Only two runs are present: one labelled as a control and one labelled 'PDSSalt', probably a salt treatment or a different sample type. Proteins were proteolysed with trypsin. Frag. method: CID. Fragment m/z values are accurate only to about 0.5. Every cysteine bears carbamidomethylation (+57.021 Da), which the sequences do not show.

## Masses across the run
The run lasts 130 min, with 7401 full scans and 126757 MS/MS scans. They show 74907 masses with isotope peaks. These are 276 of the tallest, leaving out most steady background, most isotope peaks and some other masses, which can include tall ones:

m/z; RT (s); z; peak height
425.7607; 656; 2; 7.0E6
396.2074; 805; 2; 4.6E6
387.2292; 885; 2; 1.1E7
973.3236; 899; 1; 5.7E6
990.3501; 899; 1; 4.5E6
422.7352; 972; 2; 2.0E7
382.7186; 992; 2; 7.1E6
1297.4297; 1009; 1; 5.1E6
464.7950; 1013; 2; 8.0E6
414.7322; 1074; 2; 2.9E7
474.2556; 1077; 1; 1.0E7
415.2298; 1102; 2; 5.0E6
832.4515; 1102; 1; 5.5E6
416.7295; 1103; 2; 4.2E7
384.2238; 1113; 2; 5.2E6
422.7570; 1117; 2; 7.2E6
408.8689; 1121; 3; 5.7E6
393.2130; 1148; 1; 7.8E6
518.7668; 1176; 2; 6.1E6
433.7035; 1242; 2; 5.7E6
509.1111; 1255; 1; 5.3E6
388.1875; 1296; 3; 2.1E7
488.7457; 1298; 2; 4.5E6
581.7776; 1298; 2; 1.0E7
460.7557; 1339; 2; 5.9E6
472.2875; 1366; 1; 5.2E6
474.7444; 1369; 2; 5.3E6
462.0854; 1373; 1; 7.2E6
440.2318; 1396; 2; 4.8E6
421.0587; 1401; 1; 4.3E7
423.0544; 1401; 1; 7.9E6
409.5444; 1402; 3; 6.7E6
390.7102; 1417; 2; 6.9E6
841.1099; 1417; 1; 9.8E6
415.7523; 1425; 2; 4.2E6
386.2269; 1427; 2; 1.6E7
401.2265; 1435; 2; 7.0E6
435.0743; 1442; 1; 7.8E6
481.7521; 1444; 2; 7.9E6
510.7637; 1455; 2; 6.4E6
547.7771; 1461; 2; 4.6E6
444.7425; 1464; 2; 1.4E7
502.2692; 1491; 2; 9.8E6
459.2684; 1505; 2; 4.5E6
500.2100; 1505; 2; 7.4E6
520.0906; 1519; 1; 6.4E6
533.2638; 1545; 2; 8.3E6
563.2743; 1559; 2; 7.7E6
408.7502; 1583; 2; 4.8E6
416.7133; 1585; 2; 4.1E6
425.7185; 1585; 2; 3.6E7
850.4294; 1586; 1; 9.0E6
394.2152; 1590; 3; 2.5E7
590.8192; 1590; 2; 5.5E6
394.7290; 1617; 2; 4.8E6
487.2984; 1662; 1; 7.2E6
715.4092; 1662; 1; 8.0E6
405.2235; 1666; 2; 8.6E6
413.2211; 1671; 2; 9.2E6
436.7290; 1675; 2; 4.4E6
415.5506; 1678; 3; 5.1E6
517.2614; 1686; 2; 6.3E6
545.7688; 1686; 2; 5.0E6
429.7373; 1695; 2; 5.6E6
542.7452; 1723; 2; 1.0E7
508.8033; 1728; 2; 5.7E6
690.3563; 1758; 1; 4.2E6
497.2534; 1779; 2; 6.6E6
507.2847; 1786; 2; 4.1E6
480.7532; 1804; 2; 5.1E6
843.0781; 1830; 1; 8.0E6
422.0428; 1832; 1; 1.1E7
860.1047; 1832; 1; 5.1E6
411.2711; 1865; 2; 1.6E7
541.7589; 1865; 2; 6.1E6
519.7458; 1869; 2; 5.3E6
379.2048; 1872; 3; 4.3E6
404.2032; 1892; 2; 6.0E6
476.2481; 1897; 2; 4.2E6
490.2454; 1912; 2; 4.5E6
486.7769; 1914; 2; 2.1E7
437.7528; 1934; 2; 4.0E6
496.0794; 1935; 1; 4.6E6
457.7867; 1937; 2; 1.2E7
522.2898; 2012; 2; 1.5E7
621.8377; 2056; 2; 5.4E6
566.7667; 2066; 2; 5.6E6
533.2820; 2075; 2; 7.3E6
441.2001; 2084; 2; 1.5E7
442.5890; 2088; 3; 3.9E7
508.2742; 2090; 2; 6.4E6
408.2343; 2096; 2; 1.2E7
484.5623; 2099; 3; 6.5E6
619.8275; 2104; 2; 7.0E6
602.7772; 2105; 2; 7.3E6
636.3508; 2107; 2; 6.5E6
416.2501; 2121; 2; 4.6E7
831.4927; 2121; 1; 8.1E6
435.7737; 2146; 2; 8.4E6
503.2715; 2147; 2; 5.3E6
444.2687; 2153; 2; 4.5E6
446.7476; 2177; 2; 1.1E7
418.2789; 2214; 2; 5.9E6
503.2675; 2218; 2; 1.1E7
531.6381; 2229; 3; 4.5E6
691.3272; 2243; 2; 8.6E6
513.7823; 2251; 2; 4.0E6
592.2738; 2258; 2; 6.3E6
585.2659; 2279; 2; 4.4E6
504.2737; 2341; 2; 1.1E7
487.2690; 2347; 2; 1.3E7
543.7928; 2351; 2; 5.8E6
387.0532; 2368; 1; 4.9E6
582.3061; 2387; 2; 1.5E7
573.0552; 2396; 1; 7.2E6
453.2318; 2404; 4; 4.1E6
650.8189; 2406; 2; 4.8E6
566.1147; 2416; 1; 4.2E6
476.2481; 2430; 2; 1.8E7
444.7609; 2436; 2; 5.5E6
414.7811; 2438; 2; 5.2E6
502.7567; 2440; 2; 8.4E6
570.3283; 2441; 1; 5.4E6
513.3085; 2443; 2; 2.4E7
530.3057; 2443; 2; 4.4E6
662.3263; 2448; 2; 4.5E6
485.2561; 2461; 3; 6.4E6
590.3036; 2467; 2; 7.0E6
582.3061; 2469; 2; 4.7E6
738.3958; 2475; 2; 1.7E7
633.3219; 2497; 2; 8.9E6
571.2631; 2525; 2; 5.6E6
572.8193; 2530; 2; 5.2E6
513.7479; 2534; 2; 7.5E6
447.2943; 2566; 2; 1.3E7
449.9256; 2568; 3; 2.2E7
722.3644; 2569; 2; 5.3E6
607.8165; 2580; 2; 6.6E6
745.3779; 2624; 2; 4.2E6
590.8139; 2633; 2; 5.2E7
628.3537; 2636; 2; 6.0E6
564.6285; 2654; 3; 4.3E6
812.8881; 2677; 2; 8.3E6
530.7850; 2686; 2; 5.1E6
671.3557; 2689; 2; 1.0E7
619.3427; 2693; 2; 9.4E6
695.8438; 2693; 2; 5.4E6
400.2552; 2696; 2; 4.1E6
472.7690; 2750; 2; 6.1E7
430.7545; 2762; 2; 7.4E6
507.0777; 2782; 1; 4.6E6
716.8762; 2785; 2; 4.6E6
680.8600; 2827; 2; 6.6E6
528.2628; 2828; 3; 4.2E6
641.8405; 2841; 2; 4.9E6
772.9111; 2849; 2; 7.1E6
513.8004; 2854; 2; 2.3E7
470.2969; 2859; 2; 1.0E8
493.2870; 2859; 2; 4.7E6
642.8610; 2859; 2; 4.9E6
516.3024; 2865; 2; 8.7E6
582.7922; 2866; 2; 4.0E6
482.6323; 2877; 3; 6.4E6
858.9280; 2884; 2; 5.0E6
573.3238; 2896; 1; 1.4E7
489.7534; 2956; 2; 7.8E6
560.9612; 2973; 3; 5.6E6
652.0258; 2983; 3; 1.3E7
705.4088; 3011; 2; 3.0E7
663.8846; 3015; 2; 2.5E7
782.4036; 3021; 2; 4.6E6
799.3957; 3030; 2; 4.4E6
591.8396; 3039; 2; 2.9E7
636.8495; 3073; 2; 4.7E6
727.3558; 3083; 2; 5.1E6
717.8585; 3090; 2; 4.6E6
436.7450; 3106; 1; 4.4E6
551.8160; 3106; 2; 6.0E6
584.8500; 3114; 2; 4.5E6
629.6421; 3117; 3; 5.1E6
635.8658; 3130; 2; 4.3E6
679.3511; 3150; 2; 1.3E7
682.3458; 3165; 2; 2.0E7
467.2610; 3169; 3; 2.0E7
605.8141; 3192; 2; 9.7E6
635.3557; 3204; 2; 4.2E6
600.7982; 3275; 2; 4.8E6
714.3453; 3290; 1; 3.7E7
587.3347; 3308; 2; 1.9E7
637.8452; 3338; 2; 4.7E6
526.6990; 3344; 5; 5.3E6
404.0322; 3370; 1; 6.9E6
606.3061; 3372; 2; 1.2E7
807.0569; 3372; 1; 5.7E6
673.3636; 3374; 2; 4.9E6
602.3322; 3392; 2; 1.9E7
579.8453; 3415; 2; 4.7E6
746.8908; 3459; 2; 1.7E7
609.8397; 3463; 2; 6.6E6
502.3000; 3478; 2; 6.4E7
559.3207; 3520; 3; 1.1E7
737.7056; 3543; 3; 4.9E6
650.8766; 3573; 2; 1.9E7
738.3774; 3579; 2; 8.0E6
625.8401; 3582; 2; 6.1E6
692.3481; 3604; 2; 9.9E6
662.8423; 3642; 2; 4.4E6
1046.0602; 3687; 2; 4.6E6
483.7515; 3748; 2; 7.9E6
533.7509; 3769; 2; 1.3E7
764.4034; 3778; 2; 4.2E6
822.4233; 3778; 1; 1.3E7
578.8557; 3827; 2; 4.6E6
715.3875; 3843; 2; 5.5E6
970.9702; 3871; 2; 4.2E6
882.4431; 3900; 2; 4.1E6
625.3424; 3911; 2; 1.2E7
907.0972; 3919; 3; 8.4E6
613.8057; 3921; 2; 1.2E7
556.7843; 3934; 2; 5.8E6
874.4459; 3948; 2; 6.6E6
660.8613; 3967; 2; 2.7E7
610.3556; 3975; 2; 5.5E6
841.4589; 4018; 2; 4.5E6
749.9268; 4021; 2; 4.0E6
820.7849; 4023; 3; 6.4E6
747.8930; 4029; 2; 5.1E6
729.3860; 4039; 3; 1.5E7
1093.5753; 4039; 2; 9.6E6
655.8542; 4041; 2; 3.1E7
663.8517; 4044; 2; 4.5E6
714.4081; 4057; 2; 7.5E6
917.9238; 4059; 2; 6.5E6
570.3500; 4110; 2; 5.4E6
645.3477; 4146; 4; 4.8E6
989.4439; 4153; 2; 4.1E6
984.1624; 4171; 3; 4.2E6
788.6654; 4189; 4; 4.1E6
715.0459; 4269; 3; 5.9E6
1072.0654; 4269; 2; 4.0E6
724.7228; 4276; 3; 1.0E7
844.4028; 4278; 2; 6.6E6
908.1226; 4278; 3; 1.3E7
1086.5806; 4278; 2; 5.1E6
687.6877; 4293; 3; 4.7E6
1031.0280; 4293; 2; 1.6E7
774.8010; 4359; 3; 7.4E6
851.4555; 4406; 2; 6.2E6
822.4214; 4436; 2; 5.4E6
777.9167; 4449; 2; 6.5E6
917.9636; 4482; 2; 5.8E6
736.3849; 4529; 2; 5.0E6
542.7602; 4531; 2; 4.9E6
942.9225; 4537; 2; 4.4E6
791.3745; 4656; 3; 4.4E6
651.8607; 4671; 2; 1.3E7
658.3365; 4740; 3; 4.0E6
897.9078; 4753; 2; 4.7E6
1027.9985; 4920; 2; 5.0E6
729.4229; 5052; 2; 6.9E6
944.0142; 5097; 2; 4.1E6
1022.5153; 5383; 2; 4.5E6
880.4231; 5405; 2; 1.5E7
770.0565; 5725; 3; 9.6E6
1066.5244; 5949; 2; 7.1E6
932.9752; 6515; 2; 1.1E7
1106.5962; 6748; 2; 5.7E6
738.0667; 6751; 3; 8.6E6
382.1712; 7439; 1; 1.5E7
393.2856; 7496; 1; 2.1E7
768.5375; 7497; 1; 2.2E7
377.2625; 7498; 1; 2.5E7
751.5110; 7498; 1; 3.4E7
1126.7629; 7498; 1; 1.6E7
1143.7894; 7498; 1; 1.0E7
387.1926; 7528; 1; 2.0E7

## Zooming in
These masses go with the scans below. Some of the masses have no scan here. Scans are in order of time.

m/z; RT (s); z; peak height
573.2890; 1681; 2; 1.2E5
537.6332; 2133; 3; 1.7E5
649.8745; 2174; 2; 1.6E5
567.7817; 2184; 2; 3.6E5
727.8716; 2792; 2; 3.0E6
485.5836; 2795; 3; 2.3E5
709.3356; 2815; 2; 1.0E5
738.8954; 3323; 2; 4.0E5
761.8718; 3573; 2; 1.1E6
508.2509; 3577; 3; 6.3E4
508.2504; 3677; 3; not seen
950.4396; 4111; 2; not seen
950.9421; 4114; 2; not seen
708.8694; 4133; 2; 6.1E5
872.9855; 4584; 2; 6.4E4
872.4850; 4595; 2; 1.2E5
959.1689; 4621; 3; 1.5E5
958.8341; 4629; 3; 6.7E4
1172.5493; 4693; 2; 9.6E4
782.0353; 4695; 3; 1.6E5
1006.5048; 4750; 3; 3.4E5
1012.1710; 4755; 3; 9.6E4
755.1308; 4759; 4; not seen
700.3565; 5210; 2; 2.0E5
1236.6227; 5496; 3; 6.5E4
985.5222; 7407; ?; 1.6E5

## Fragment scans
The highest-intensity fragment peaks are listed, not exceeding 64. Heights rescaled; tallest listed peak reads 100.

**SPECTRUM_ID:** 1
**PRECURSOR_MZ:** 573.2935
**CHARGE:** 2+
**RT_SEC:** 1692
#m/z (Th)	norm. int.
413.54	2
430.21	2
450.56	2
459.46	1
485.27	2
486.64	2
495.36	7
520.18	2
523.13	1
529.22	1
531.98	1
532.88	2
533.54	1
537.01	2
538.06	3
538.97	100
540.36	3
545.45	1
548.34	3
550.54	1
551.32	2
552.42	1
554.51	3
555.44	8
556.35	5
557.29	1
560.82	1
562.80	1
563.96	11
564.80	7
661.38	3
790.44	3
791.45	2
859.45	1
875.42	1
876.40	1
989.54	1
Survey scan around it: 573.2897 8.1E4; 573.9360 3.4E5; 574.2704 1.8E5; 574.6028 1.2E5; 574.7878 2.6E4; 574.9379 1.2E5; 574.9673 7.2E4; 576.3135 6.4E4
Sequence: GVAQEINSEAK (almost certain)
Explained peaks:
ion	m/z
parent-H2O++	563.96
y9++	495.36
y7	790.44
y5	548.34
y6	661.38
y7 iso1	791.45

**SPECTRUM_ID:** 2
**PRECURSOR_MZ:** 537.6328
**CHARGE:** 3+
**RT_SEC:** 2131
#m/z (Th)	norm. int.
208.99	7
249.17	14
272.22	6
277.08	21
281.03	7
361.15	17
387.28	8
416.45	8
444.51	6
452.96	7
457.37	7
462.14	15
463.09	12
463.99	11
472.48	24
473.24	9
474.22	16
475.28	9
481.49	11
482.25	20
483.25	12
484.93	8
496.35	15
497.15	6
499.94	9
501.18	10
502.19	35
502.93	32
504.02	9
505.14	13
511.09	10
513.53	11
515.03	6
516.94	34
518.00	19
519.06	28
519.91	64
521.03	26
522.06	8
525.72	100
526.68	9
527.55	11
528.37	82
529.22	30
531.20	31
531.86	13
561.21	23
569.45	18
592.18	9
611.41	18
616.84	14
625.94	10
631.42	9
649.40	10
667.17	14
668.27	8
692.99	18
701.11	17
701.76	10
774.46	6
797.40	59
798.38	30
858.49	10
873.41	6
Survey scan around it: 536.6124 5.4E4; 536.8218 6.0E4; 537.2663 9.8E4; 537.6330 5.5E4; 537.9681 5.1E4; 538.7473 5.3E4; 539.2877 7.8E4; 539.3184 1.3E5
Sequence: LTTHTIPASQSLVSR (almost certain)
Explained peaks:
ion	m/z
b10++	525.72
b10-H2O++	516.94
y5	561.21
b11++	569.45
y3	361.15
y4	474.22
parent-H2O+++	531.86
b12++	625.94
b6-H2O	649.40
y5++	281.03
y4-NH3	457.37

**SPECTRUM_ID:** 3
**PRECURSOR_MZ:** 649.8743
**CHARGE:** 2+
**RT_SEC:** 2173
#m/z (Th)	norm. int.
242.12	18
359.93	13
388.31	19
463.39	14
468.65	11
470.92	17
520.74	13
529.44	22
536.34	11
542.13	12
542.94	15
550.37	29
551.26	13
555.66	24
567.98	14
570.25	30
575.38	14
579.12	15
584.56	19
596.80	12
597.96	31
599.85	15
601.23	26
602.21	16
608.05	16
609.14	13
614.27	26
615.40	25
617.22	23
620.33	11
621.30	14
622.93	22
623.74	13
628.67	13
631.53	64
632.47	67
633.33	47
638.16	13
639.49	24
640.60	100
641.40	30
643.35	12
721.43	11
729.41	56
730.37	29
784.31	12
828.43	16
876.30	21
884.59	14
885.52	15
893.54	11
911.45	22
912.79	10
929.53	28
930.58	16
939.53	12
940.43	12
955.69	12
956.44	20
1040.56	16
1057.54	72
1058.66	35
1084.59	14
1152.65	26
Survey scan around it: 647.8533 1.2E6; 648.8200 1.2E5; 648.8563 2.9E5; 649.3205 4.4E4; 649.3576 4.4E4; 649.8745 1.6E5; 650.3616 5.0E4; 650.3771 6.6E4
Sequence: IQQTVQNVLQK (almost certain)
Explained peaks:
ion	m/z
parent-H2O++	640.60
y9	1057.54
y6	729.41
y9 iso1	1058.66
b5	570.25
y6 iso1	730.37
y8	929.53
b10	1152.65
y5	601.23
y9++	529.44
b8	911.45
y3	388.31
b2	242.12
y7	828.43
y8 iso1	930.58
y9-NH3	1040.56
b8-H2O	893.54

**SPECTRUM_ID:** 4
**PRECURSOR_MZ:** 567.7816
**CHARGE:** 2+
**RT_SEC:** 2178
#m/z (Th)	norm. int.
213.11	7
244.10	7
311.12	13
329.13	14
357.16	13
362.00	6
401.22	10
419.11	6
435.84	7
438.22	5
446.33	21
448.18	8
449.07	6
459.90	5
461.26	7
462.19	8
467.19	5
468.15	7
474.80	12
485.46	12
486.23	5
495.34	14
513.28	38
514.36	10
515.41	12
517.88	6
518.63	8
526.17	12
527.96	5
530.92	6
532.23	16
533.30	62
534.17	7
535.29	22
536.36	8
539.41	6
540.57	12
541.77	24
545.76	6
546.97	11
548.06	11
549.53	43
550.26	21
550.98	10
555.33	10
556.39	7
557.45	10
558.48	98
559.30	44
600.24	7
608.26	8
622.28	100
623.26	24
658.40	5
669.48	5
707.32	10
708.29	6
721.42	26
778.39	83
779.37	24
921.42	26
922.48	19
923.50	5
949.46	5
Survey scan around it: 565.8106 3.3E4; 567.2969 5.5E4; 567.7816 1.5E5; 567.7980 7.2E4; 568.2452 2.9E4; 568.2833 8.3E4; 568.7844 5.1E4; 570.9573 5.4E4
Sequence: ADGLGVSSCIR (almost certain)
Explained peaks:
ion	m/z
y5	622.28
parent-H2O++	558.48
y7	778.39
b6	513.28
y6	721.42
y5 iso1	623.26
y7 iso1	779.37
y4	535.29
y8++	446.33
y10++	532.23
b6-H2O	495.34
a4	329.13
b4	357.16
y9++	474.80
b6 iso1	514.36
y4 iso1	536.36
y3	448.18
b3	244.10
b7	600.24

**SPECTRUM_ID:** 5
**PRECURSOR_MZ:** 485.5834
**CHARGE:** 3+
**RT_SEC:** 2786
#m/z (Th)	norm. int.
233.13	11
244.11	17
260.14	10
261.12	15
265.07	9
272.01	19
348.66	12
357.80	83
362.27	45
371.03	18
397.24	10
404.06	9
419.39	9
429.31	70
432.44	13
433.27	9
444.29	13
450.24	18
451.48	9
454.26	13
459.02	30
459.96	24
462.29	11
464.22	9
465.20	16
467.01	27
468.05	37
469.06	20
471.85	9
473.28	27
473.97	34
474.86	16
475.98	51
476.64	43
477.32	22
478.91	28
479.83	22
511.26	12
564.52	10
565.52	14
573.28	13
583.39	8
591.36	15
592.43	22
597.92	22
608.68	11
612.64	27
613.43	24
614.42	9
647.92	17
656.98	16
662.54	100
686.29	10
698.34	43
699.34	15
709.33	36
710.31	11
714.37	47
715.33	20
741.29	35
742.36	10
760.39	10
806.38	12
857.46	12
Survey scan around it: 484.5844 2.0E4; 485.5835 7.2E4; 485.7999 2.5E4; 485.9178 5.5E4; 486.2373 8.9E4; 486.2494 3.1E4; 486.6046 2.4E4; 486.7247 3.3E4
Sequence: AAEPAATEPLKDEL (almost certain)
Explained peaks:
ion	m/z
b13++	662.54
y6++	357.80
b10++	475.98
y6	714.37
b8-H2O++	362.27
b8	741.29
y11++	592.43
b12++	597.92
y6 iso1	715.33
b3	272.01
y12++	656.98
y2	261.12
b6	511.26
b8 iso1	742.36

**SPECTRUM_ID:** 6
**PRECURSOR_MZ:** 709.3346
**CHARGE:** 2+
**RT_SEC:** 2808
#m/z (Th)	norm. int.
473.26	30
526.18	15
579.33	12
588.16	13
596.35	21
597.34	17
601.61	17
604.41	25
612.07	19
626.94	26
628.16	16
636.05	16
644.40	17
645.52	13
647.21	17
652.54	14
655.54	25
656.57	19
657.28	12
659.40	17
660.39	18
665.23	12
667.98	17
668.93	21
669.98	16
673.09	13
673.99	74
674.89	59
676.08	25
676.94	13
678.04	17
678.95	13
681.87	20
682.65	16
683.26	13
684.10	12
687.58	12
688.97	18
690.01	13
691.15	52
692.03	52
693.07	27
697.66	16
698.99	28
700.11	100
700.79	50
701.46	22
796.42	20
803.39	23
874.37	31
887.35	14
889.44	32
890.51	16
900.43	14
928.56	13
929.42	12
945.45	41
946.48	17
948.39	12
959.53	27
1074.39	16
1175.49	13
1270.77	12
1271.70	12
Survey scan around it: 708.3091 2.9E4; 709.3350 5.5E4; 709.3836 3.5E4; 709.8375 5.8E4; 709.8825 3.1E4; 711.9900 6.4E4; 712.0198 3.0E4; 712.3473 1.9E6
Sequence: ELTEAAQAMYYK (almost certain)
Explained peaks:
ion	m/z
parent-H2O++	700.11
y8	945.45
y7	874.37
y3 or b4	473.26
y4	604.41
y6	803.39
b8-H2O	796.42
y8 iso1	946.48
y9	1074.39
b5-H2O	526.18
y10	1175.49
b11 or y11-NH3	1271.70
y5-H2O	657.28

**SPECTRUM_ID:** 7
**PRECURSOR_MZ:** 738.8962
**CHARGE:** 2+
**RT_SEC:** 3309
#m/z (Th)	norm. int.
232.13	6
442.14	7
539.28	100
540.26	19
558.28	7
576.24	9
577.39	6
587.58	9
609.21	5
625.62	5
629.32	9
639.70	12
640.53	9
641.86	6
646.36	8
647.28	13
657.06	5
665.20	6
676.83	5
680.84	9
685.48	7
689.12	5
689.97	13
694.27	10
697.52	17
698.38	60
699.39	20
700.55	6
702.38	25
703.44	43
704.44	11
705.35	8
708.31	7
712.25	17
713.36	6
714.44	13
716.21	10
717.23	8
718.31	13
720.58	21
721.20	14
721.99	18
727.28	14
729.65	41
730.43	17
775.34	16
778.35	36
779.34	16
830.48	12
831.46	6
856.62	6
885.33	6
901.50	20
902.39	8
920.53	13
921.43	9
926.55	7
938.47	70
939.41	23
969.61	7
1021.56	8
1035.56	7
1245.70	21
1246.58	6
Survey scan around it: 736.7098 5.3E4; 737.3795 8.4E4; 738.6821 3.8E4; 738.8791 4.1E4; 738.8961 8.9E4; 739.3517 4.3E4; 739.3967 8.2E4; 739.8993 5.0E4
Sequence: VVETFAQYPPLGR (almost certain)
Explained peaks:
ion	m/z
y5	539.28
b8	938.47
parent-H2O++	729.65
y6	702.38
b8 iso1	939.41
b11	1245.70
y8	901.50
y5 iso1	540.26
b7	775.34
b6	647.28
b8-H2O	920.53
y7	830.48
b5	576.24
b6-H2O	629.32
y8 iso1	902.39
b5-H2O	558.28
y6-NH3	685.48
b9	1035.56
y4	442.14
y2	232.13
y7 iso1	831.46
b11 iso1	1246.58

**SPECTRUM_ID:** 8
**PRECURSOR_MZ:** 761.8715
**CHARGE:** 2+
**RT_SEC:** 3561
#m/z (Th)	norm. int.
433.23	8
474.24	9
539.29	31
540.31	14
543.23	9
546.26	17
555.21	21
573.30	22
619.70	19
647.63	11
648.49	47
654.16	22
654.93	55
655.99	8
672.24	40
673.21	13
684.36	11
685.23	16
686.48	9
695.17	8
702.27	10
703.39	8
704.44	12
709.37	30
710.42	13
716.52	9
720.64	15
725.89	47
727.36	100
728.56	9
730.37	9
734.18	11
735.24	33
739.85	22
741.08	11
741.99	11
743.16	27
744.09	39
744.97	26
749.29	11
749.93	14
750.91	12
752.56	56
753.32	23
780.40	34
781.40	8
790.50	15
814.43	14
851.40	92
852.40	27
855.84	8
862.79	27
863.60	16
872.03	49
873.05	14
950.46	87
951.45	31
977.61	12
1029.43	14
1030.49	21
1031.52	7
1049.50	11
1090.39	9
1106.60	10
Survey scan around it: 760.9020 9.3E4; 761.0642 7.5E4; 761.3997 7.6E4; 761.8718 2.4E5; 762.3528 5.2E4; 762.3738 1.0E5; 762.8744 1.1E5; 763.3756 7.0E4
Sequence: VDSN[Deamidated]GVVAAYLEER (highly likely)
Explained peaks:
ion	m/z
y7	851.40
y8	950.46
parent-H2O++	752.56
y12++	654.93
b7	672.24
y6	780.40
y8 iso1	951.45
y5	709.37
y7 iso1	852.40
b6	573.30
b6-H2O	555.21
y4	546.26
b9	814.43
b7 iso1	673.21
y5 iso1	710.42
y9	1049.50
y10	1106.60
b5	474.24
y3	433.23
y6 iso1	781.40

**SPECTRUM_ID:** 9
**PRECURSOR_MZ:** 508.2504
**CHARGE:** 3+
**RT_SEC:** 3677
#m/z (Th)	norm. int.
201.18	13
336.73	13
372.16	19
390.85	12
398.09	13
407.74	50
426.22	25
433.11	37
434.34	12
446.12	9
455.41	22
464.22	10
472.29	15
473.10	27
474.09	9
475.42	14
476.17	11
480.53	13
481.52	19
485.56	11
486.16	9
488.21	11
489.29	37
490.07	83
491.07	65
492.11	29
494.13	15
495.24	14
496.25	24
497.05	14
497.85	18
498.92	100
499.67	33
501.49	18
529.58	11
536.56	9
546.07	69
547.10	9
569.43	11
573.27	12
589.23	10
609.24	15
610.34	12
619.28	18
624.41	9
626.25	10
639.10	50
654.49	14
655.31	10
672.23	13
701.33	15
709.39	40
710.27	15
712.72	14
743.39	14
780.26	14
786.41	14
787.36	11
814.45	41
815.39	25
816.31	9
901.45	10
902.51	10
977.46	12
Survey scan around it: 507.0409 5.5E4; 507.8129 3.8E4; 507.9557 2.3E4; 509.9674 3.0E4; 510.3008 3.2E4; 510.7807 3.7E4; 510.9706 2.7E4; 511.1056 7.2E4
Same neutral mass as scan 8, in a different charge state, but 2 min later. Recurring here: that scan's b6, b7, b9, y3, y5 and y6.
Sequence: VDSN[Deamidated]GVVAAYLEER (highly likely)
Explained peaks:
ion	m/z
y4 or b11++	546.07
b9++	407.74
b9	814.45
y5	709.39
y3	433.11
b10++	489.29
y7++	426.22
b9 iso1	815.39
b8++	372.16
y5 iso1	710.27
b8	743.39
y6	780.26
b7	672.23
b7++	336.73
y6++	390.85
b6	573.27
b10	977.46

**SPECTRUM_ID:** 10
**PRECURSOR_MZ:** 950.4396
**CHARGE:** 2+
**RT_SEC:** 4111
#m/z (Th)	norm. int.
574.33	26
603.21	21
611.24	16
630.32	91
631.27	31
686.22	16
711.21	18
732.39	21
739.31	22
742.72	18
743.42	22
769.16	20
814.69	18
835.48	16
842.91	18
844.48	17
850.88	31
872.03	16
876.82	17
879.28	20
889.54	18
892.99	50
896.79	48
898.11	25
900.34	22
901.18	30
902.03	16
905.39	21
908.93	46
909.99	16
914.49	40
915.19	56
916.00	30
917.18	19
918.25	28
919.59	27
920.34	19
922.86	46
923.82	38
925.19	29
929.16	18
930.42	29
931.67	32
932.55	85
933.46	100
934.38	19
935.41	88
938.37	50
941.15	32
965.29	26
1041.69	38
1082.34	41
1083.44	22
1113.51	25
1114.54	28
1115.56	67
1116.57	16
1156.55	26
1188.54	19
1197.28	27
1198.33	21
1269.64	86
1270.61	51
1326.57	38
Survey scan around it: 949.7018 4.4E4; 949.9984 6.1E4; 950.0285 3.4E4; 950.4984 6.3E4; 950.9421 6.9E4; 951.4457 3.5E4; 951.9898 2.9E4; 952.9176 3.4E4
Sequence: AQFNLEDFPVQYDDAK (highly likely)
Explained peaks:
ion	m/z
y8	935.41
y15++	915.19
y9	1082.34
y11	1326.57
parent-H2O++	941.15
y14++	850.88
b8	965.29
b5	574.33
y6	739.31
y9 iso1	1083.44
y5	611.24
b6-NH3	686.22

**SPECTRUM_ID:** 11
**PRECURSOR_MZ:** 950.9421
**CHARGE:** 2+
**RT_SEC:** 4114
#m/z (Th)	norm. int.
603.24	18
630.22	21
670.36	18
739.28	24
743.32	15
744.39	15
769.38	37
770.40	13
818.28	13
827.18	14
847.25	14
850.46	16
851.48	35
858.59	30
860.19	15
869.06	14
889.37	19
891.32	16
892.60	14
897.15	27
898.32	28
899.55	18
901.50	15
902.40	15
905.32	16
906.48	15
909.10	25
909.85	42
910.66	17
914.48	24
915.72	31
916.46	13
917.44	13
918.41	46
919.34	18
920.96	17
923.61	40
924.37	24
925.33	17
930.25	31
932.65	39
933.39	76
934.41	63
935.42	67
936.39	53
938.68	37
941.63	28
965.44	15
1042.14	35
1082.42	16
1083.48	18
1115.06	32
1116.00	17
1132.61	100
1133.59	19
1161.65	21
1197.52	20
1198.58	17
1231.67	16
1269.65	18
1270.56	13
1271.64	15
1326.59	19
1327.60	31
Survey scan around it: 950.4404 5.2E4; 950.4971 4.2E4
Sequence: AQFNLEDFPVQYDDAK isolated at M+1 (highly likely)
Explained peaks:
ion	m/z
y8	935.42
parent-H2O++	941.63
y6	739.28
b10	1161.65
y10	1197.52
y11	1326.59
y10 iso1	1198.58
y9	1082.42
b8	965.44
b11-H2O	1271.64
b7	818.28

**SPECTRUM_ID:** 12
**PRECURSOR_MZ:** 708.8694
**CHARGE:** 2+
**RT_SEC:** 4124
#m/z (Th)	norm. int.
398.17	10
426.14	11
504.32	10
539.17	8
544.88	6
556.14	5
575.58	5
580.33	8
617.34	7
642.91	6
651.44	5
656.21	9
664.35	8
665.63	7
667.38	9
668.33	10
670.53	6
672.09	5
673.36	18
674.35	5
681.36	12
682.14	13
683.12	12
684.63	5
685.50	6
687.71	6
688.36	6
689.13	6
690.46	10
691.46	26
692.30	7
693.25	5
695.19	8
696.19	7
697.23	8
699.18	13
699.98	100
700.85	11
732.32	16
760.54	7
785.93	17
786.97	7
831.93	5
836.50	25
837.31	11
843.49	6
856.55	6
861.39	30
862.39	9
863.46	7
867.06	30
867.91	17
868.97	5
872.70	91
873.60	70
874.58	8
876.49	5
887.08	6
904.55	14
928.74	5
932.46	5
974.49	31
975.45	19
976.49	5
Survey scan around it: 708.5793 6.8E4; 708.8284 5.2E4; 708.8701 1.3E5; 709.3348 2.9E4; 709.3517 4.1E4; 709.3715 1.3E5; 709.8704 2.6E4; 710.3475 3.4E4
Sequence: QSNILEDLDTLR (highly likely)
Explained peaks:
ion	m/z
parent-H2O++	699.98
y8	974.49
y7	861.39
y8 iso1	975.45
y6	732.32
b4-NH3	426.14
y4	504.32
b6-NH3	668.33
y7 iso1	862.39
b6-H2O	667.38
b5-NH3	539.17
y5	617.34
y7-H2O	843.49
b6	685.50
b5	556.14

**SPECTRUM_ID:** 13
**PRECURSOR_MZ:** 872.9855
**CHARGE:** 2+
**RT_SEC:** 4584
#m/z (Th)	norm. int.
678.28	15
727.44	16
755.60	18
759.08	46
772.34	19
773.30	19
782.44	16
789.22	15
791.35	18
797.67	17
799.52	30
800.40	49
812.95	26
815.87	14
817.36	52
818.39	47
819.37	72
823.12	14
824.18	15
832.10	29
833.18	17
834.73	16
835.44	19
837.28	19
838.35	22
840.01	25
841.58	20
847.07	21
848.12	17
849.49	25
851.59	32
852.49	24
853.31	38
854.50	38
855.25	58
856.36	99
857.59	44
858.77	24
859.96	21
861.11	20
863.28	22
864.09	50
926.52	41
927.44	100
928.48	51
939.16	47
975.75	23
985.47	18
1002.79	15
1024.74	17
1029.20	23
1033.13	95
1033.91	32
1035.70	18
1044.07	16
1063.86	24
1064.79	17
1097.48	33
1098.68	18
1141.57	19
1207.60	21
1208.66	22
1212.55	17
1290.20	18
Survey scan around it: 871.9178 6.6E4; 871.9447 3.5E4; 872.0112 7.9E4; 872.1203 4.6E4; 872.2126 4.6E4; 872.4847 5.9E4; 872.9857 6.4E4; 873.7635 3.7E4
Sequence: SFGIGAANVAGPILESIK isolated at M+1 (less likely)
Explained peaks:
ion	m/z
y9	927.44
y8	856.36
b9	817.36
y9 iso1	928.48
y7	799.52
parent-H2O++	863.28
y16++	755.60
y7-NH3	782.44

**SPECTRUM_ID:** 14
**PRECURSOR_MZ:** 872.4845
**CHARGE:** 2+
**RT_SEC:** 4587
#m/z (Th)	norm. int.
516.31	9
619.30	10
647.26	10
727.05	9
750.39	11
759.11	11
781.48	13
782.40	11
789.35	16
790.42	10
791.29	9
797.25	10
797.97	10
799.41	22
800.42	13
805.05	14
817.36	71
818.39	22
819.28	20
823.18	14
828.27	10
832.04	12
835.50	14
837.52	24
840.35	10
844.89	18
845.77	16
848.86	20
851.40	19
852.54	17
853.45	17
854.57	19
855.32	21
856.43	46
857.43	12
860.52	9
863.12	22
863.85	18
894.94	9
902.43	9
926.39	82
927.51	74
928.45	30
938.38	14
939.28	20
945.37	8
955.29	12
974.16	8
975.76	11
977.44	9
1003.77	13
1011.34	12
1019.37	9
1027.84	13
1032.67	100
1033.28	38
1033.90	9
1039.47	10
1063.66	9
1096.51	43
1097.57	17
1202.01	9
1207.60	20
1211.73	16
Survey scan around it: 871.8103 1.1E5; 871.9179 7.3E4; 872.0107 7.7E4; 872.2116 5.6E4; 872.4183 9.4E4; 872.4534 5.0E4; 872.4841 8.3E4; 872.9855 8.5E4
Sequence: SFGIGAANVAGPILESIK (highly likely)
Explained peaks:
ion	m/z
y9	927.51
b9	817.36
y8	856.43
y9 iso1	928.45
b9 iso1	818.39
y7	799.41
y12	1211.73
y7 iso1	800.42
y8 iso1	857.43
y15++	727.05
b11	945.37

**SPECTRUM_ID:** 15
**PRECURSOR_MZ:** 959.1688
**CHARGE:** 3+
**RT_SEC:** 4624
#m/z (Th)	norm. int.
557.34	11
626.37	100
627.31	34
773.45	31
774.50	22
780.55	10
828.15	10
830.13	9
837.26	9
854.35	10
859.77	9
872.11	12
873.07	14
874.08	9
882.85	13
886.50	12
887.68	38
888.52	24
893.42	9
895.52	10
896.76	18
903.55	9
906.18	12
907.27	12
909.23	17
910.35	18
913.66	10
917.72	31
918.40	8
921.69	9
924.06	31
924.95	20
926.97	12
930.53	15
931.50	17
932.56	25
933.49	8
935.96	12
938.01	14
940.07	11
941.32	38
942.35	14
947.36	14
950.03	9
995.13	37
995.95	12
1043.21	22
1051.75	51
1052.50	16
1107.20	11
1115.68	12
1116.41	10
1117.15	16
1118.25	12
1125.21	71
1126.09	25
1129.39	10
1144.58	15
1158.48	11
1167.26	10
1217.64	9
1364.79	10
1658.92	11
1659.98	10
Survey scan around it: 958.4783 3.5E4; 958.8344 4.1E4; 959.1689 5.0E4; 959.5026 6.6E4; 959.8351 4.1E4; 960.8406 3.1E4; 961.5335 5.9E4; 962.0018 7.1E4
Sequence: AGTCTTPIQITSSQLVSNEIFPPSVVK isolated at M+1 (highly likely)
Explained peaks:
ion	m/z
y6	626.37
b21++	1125.21
b20++	1051.75
b19++	995.13
y6 iso1	627.31
y7	773.45
b18++ or b9	930.53
b11	1144.58
y8	886.50
b16	1658.92
b16 iso1	1659.98
b26++ or y25-H2O++	1364.79
b15++	780.55
b16++	830.13
b18-H2O++	921.69

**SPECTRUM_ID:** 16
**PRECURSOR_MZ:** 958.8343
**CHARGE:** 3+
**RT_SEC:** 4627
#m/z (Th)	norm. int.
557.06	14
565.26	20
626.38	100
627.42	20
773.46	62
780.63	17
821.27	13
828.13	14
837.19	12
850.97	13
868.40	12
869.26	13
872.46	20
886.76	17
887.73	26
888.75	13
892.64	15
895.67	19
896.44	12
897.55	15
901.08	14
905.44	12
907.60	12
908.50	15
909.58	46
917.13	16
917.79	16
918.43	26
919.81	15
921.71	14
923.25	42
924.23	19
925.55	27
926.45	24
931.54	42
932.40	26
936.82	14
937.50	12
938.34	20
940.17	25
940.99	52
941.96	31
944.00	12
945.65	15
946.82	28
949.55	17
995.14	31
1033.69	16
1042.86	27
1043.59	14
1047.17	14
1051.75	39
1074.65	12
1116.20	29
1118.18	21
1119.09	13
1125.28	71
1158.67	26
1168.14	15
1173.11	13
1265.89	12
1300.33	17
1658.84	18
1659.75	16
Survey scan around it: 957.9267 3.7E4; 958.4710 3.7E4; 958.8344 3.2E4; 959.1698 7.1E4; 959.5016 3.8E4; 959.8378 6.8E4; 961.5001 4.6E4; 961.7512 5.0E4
Sequence: AGTCTTPIQITSSQLVSNEIFPPSVVK (about even)
Explained peaks:
ion	m/z
y6	626.38
b21++	1125.28
y7	773.46
b20++	1051.75
b19++	995.14
b21-H2O++	1116.20
y6 iso1	627.42
b16	1658.84
y8	886.76
b15++	780.63
b16 iso1	1659.75
b10	1043.59
b24++	1265.89

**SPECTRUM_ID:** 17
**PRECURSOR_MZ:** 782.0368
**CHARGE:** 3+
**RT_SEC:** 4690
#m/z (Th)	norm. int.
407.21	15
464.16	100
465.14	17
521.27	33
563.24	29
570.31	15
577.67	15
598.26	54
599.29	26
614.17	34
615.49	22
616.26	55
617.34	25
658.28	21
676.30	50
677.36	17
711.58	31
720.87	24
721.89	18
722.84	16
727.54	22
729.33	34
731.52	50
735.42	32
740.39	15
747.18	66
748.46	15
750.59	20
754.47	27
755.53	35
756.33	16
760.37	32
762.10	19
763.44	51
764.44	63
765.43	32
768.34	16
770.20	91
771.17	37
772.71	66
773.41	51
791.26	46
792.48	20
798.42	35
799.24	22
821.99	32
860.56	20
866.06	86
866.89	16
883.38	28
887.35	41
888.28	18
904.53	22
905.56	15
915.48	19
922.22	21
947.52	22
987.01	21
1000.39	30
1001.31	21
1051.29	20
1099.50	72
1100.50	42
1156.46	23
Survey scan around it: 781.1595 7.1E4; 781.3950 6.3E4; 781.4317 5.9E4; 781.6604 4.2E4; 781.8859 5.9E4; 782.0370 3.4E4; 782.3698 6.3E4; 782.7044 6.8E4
Sequence: GWQEIGVIEEEGLLDEEDQR (highly likely)
Explained peaks:
ion	m/z
b7	770.20
y15++	866.06
y5	676.30
y12++	731.52
y6	791.26
b7 iso1	771.17
b5	614.17
b8	883.38
b13++	720.87
y7	904.53
y17++	987.01
y18++	1051.29
y5 iso1	677.36
b14-H2O++	768.34
y7 iso1	905.56

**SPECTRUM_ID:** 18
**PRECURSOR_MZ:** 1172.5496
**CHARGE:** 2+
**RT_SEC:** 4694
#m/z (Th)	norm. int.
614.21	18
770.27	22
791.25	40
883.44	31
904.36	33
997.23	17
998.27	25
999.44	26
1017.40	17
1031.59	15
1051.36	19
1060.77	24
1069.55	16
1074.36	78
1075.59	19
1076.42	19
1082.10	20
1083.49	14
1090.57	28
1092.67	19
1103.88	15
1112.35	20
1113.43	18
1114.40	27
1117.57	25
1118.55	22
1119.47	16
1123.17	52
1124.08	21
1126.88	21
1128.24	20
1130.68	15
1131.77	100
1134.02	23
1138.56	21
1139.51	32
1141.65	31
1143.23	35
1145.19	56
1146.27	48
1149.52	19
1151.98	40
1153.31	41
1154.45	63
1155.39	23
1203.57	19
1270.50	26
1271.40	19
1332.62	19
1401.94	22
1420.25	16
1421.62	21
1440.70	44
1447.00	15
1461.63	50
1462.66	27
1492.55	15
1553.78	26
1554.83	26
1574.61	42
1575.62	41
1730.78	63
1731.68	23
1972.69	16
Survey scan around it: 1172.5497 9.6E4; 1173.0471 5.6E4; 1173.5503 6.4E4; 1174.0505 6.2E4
Same neutral mass as scan 17, in a different charge state and at about the same time. Recurring here: that scan's b5, b7, b8, y6 and y7.
Sequence: GWQEIGVIEEEGLLDEEDQR (almost certain)
Explained peaks:
ion	m/z
y9	1074.36
y15	1730.78
y12	1461.63
b13	1440.70
y13	1574.61
y13 iso1	1575.62
y6	791.25
y7	904.36
b10	1141.65
b8	883.44
y12 iso1	1462.66
y8-H2O	999.44
b14 iso1	1554.83
b14	1553.78
b11	1270.50
y15 iso1	1731.68
b7	770.27
b11 iso1	1271.40
y10	1203.57
y11	1332.62
b5	614.21
y8	1017.40

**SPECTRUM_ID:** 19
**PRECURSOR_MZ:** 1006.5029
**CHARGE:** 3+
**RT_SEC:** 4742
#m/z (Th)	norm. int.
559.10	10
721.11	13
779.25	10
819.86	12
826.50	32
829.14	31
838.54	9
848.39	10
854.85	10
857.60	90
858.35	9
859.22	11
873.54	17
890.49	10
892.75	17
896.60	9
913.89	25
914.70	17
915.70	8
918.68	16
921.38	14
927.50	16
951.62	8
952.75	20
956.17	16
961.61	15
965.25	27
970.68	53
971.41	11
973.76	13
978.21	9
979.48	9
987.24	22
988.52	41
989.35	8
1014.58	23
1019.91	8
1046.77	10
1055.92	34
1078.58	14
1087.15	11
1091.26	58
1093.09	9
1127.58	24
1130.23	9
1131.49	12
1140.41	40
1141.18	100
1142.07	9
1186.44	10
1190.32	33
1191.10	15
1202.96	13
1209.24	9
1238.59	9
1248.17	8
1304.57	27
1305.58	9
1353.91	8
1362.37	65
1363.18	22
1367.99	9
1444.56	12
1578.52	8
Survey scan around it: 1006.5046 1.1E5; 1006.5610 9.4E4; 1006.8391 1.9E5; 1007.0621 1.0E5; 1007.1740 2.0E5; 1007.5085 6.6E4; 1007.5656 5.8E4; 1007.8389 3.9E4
Sequence: YMDNDVVAAVILGTGTNAAYVEHANAIPK (almost certain)
Explained peaks:
ion	m/z
y17++	857.60
y27++	1362.37
y22++	1091.26
y19++	970.68
y23++	1140.41
y21++	1055.92
y24++	1190.32
y16++	829.14
b12 or y26++	1304.57
y18++	913.89
b10	1078.58
b23++	1202.96
b9	979.48

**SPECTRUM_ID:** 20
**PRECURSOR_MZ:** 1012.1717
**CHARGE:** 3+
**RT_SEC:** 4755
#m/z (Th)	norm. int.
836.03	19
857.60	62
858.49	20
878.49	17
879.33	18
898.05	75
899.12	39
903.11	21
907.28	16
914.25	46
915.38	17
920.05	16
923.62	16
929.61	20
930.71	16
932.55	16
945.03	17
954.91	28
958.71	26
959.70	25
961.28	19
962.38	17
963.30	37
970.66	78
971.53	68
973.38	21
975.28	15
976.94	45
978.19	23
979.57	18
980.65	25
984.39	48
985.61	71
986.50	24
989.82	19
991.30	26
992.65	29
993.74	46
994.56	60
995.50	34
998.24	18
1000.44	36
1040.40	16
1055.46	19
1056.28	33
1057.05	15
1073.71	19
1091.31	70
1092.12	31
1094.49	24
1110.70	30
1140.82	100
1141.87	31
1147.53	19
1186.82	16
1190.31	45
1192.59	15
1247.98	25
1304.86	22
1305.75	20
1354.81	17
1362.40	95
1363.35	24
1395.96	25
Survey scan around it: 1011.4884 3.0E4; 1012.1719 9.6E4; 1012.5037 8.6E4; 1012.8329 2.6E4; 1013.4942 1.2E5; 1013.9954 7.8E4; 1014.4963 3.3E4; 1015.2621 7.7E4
Sequence: YM[Oxidation]DNDVVAAVILGTGTNAAYVEHANAIPK isolated at M+1 (almost certain)
Explained peaks:
ion	m/z
y23++	1140.82
y27++	1362.40
y19++	970.66
y22++	1091.31
y17++	857.60
y18++	914.25
y24++	1190.31
b27++	1395.96
y25++	1247.98
b10	1094.49
y26++	1304.86
y8	879.33

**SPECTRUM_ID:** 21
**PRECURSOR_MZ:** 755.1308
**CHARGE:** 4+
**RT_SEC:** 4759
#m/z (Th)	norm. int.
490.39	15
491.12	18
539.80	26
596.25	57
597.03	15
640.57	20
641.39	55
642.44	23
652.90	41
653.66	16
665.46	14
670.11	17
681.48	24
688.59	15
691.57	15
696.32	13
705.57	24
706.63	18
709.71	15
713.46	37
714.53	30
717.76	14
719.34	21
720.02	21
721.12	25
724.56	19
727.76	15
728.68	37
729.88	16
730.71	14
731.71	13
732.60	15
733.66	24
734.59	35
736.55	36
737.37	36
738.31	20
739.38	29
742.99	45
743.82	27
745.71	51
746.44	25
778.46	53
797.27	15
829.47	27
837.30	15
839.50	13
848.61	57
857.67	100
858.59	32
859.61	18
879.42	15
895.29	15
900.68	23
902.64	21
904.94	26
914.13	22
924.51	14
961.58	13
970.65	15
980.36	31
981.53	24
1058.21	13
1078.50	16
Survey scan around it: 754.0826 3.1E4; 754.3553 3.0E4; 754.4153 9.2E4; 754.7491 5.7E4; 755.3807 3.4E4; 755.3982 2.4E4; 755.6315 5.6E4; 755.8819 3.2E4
Same neutral mass as scan 19, in a different charge state and at about the same time. The peaks in common include that scan's b10, y17++, y18++ and y19++.
Sequence: YMDNDVVAAVILGTGTNAAYVEHANAIPK (highly likely)
Explained peaks:
ion	m/z
y17++	857.67
y15++	778.46
y18++	914.13
b10	1078.50
b7	837.30
y19++	970.65
y8	879.42

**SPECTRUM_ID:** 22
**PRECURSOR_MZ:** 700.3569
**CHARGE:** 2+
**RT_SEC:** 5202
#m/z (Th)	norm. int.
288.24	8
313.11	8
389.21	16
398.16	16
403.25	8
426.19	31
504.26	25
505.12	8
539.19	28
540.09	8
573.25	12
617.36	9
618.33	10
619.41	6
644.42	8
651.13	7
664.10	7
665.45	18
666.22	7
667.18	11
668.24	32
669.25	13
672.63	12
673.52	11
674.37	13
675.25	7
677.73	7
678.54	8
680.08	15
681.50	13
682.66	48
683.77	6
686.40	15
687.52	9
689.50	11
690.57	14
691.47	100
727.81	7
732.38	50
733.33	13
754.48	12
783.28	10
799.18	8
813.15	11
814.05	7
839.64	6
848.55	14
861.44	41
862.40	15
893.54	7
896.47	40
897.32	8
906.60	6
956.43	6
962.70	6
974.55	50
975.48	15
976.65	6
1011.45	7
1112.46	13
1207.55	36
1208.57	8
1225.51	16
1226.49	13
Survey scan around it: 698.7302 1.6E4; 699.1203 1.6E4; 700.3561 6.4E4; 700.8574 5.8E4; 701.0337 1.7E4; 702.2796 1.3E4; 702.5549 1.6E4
Relative to scan 12, this peptide measures about 17.03 Da lighter. The peaks in common include scan 12's y4, y5, y6, y7 and y8. Shifted by that mass: that scan's b5 to 539.19, b6 to 668.24.
Sequence: [Gln->pyro-Glu]-QSNILEDLDTLR (almost certain)
Explained peaks:
ion	m/z
parent-H2O++	691.47
y6	732.38
y8	974.55
y7	861.44
b8	896.47
b11-H2O	1207.55
b6	668.24
b4	426.19
b5	539.19
y4	504.26
y3	389.21
b11	1225.51
a4	398.16
y8 iso1	975.48
y7 iso1	862.40
b6 iso1	669.25
b10	1112.46
y6 iso1	733.33
b11 iso1	1226.49
b7	783.28
y5	617.36
y2	288.24
b8 iso1	897.32
y4 iso1	505.12
b5 iso1	540.09
b3	313.11
b9	1011.45
y8-H2O	956.43

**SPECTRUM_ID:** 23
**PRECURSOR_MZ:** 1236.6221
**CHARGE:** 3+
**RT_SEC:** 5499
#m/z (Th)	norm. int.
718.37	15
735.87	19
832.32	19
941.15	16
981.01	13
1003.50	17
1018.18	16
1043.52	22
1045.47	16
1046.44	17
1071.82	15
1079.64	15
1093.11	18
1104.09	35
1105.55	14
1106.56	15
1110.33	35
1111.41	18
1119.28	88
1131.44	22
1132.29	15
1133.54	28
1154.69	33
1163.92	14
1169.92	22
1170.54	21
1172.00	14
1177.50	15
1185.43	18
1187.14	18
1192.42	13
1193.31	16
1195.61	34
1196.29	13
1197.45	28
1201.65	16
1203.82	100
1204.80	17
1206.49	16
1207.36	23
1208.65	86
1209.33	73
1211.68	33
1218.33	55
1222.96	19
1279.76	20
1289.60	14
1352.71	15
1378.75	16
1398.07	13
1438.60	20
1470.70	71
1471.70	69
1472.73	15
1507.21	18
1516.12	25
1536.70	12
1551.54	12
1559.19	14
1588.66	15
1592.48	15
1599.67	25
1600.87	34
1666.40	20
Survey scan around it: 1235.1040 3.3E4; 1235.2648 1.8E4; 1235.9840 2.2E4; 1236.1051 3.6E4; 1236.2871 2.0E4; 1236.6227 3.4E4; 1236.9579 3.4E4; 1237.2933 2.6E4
Sequence: IAGLHQNNSIESINITDTWEPLEEGLNVLETTR isolated at M+1 (about even)
Explained peaks:
ion	m/z
b20++	1119.28
y13	1470.70
y13 iso1	1471.70
y14	1599.67
y10	1131.44
b26++	1438.60
b23-H2O++	1279.76
y7	832.32
y13++	735.87
b19-H2O++	1045.47
b11	1177.50
y6	718.37
y10 iso1	1132.29

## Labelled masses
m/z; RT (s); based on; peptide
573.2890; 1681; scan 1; GVAQEINSEAK
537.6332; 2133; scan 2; LTTHTIPASQSLVSR
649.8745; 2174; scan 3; IQQTVQNVLQK
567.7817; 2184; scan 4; ADGLGVSSCIR
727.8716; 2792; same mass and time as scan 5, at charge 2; AAEPAATEPLKDEL
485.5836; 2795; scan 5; AAEPAATEPLKDEL
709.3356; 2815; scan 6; ELTEAAQAMYYK
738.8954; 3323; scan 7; VVETFAQYPPLGR
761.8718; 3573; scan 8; VDSN[Deamidated]GVVAAYLEER
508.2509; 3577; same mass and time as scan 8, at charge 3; VDSN[Deamidated]GVVAAYLEER
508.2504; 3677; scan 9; VDSN[Deamidated]GVVAAYLEER
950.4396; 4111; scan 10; AQFNLEDFPVQYDDAK
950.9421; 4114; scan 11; AQFNLEDFPVQYDDAK isolated at M+1
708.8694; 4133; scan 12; QSNILEDLDTLR
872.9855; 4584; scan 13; SFGIGAANVAGPILESIK isolated at M+1 (only a guess)
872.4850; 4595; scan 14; SFGIGAANVAGPILESIK
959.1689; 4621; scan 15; AGTCTTPIQITSSQLVSNEIFPPSVVK isolated at M+1
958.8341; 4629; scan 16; AGTCTTPIQITSSQLVSNEIFPPSVVK (uncertain)
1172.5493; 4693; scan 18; GWQEIGVIEEEGLLDEEDQR
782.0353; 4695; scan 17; GWQEIGVIEEEGLLDEEDQR
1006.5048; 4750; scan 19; YMDNDVVAAVILGTGTNAAYVEHANAIPK
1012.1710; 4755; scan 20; YM[Oxidation]DNDVVAAVILGTGTNAAYVEHANAIPK isolated at M+1
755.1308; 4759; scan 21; YMDNDVVAAVILGTGTNAAYVEHANAIPK
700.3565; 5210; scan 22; [Gln->pyro-Glu]-QSNILEDLDTLR
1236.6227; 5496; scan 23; IAGLHQNNSIESINITDTWEPLEEGLNVLETTR isolated at M+1 (only a guess)
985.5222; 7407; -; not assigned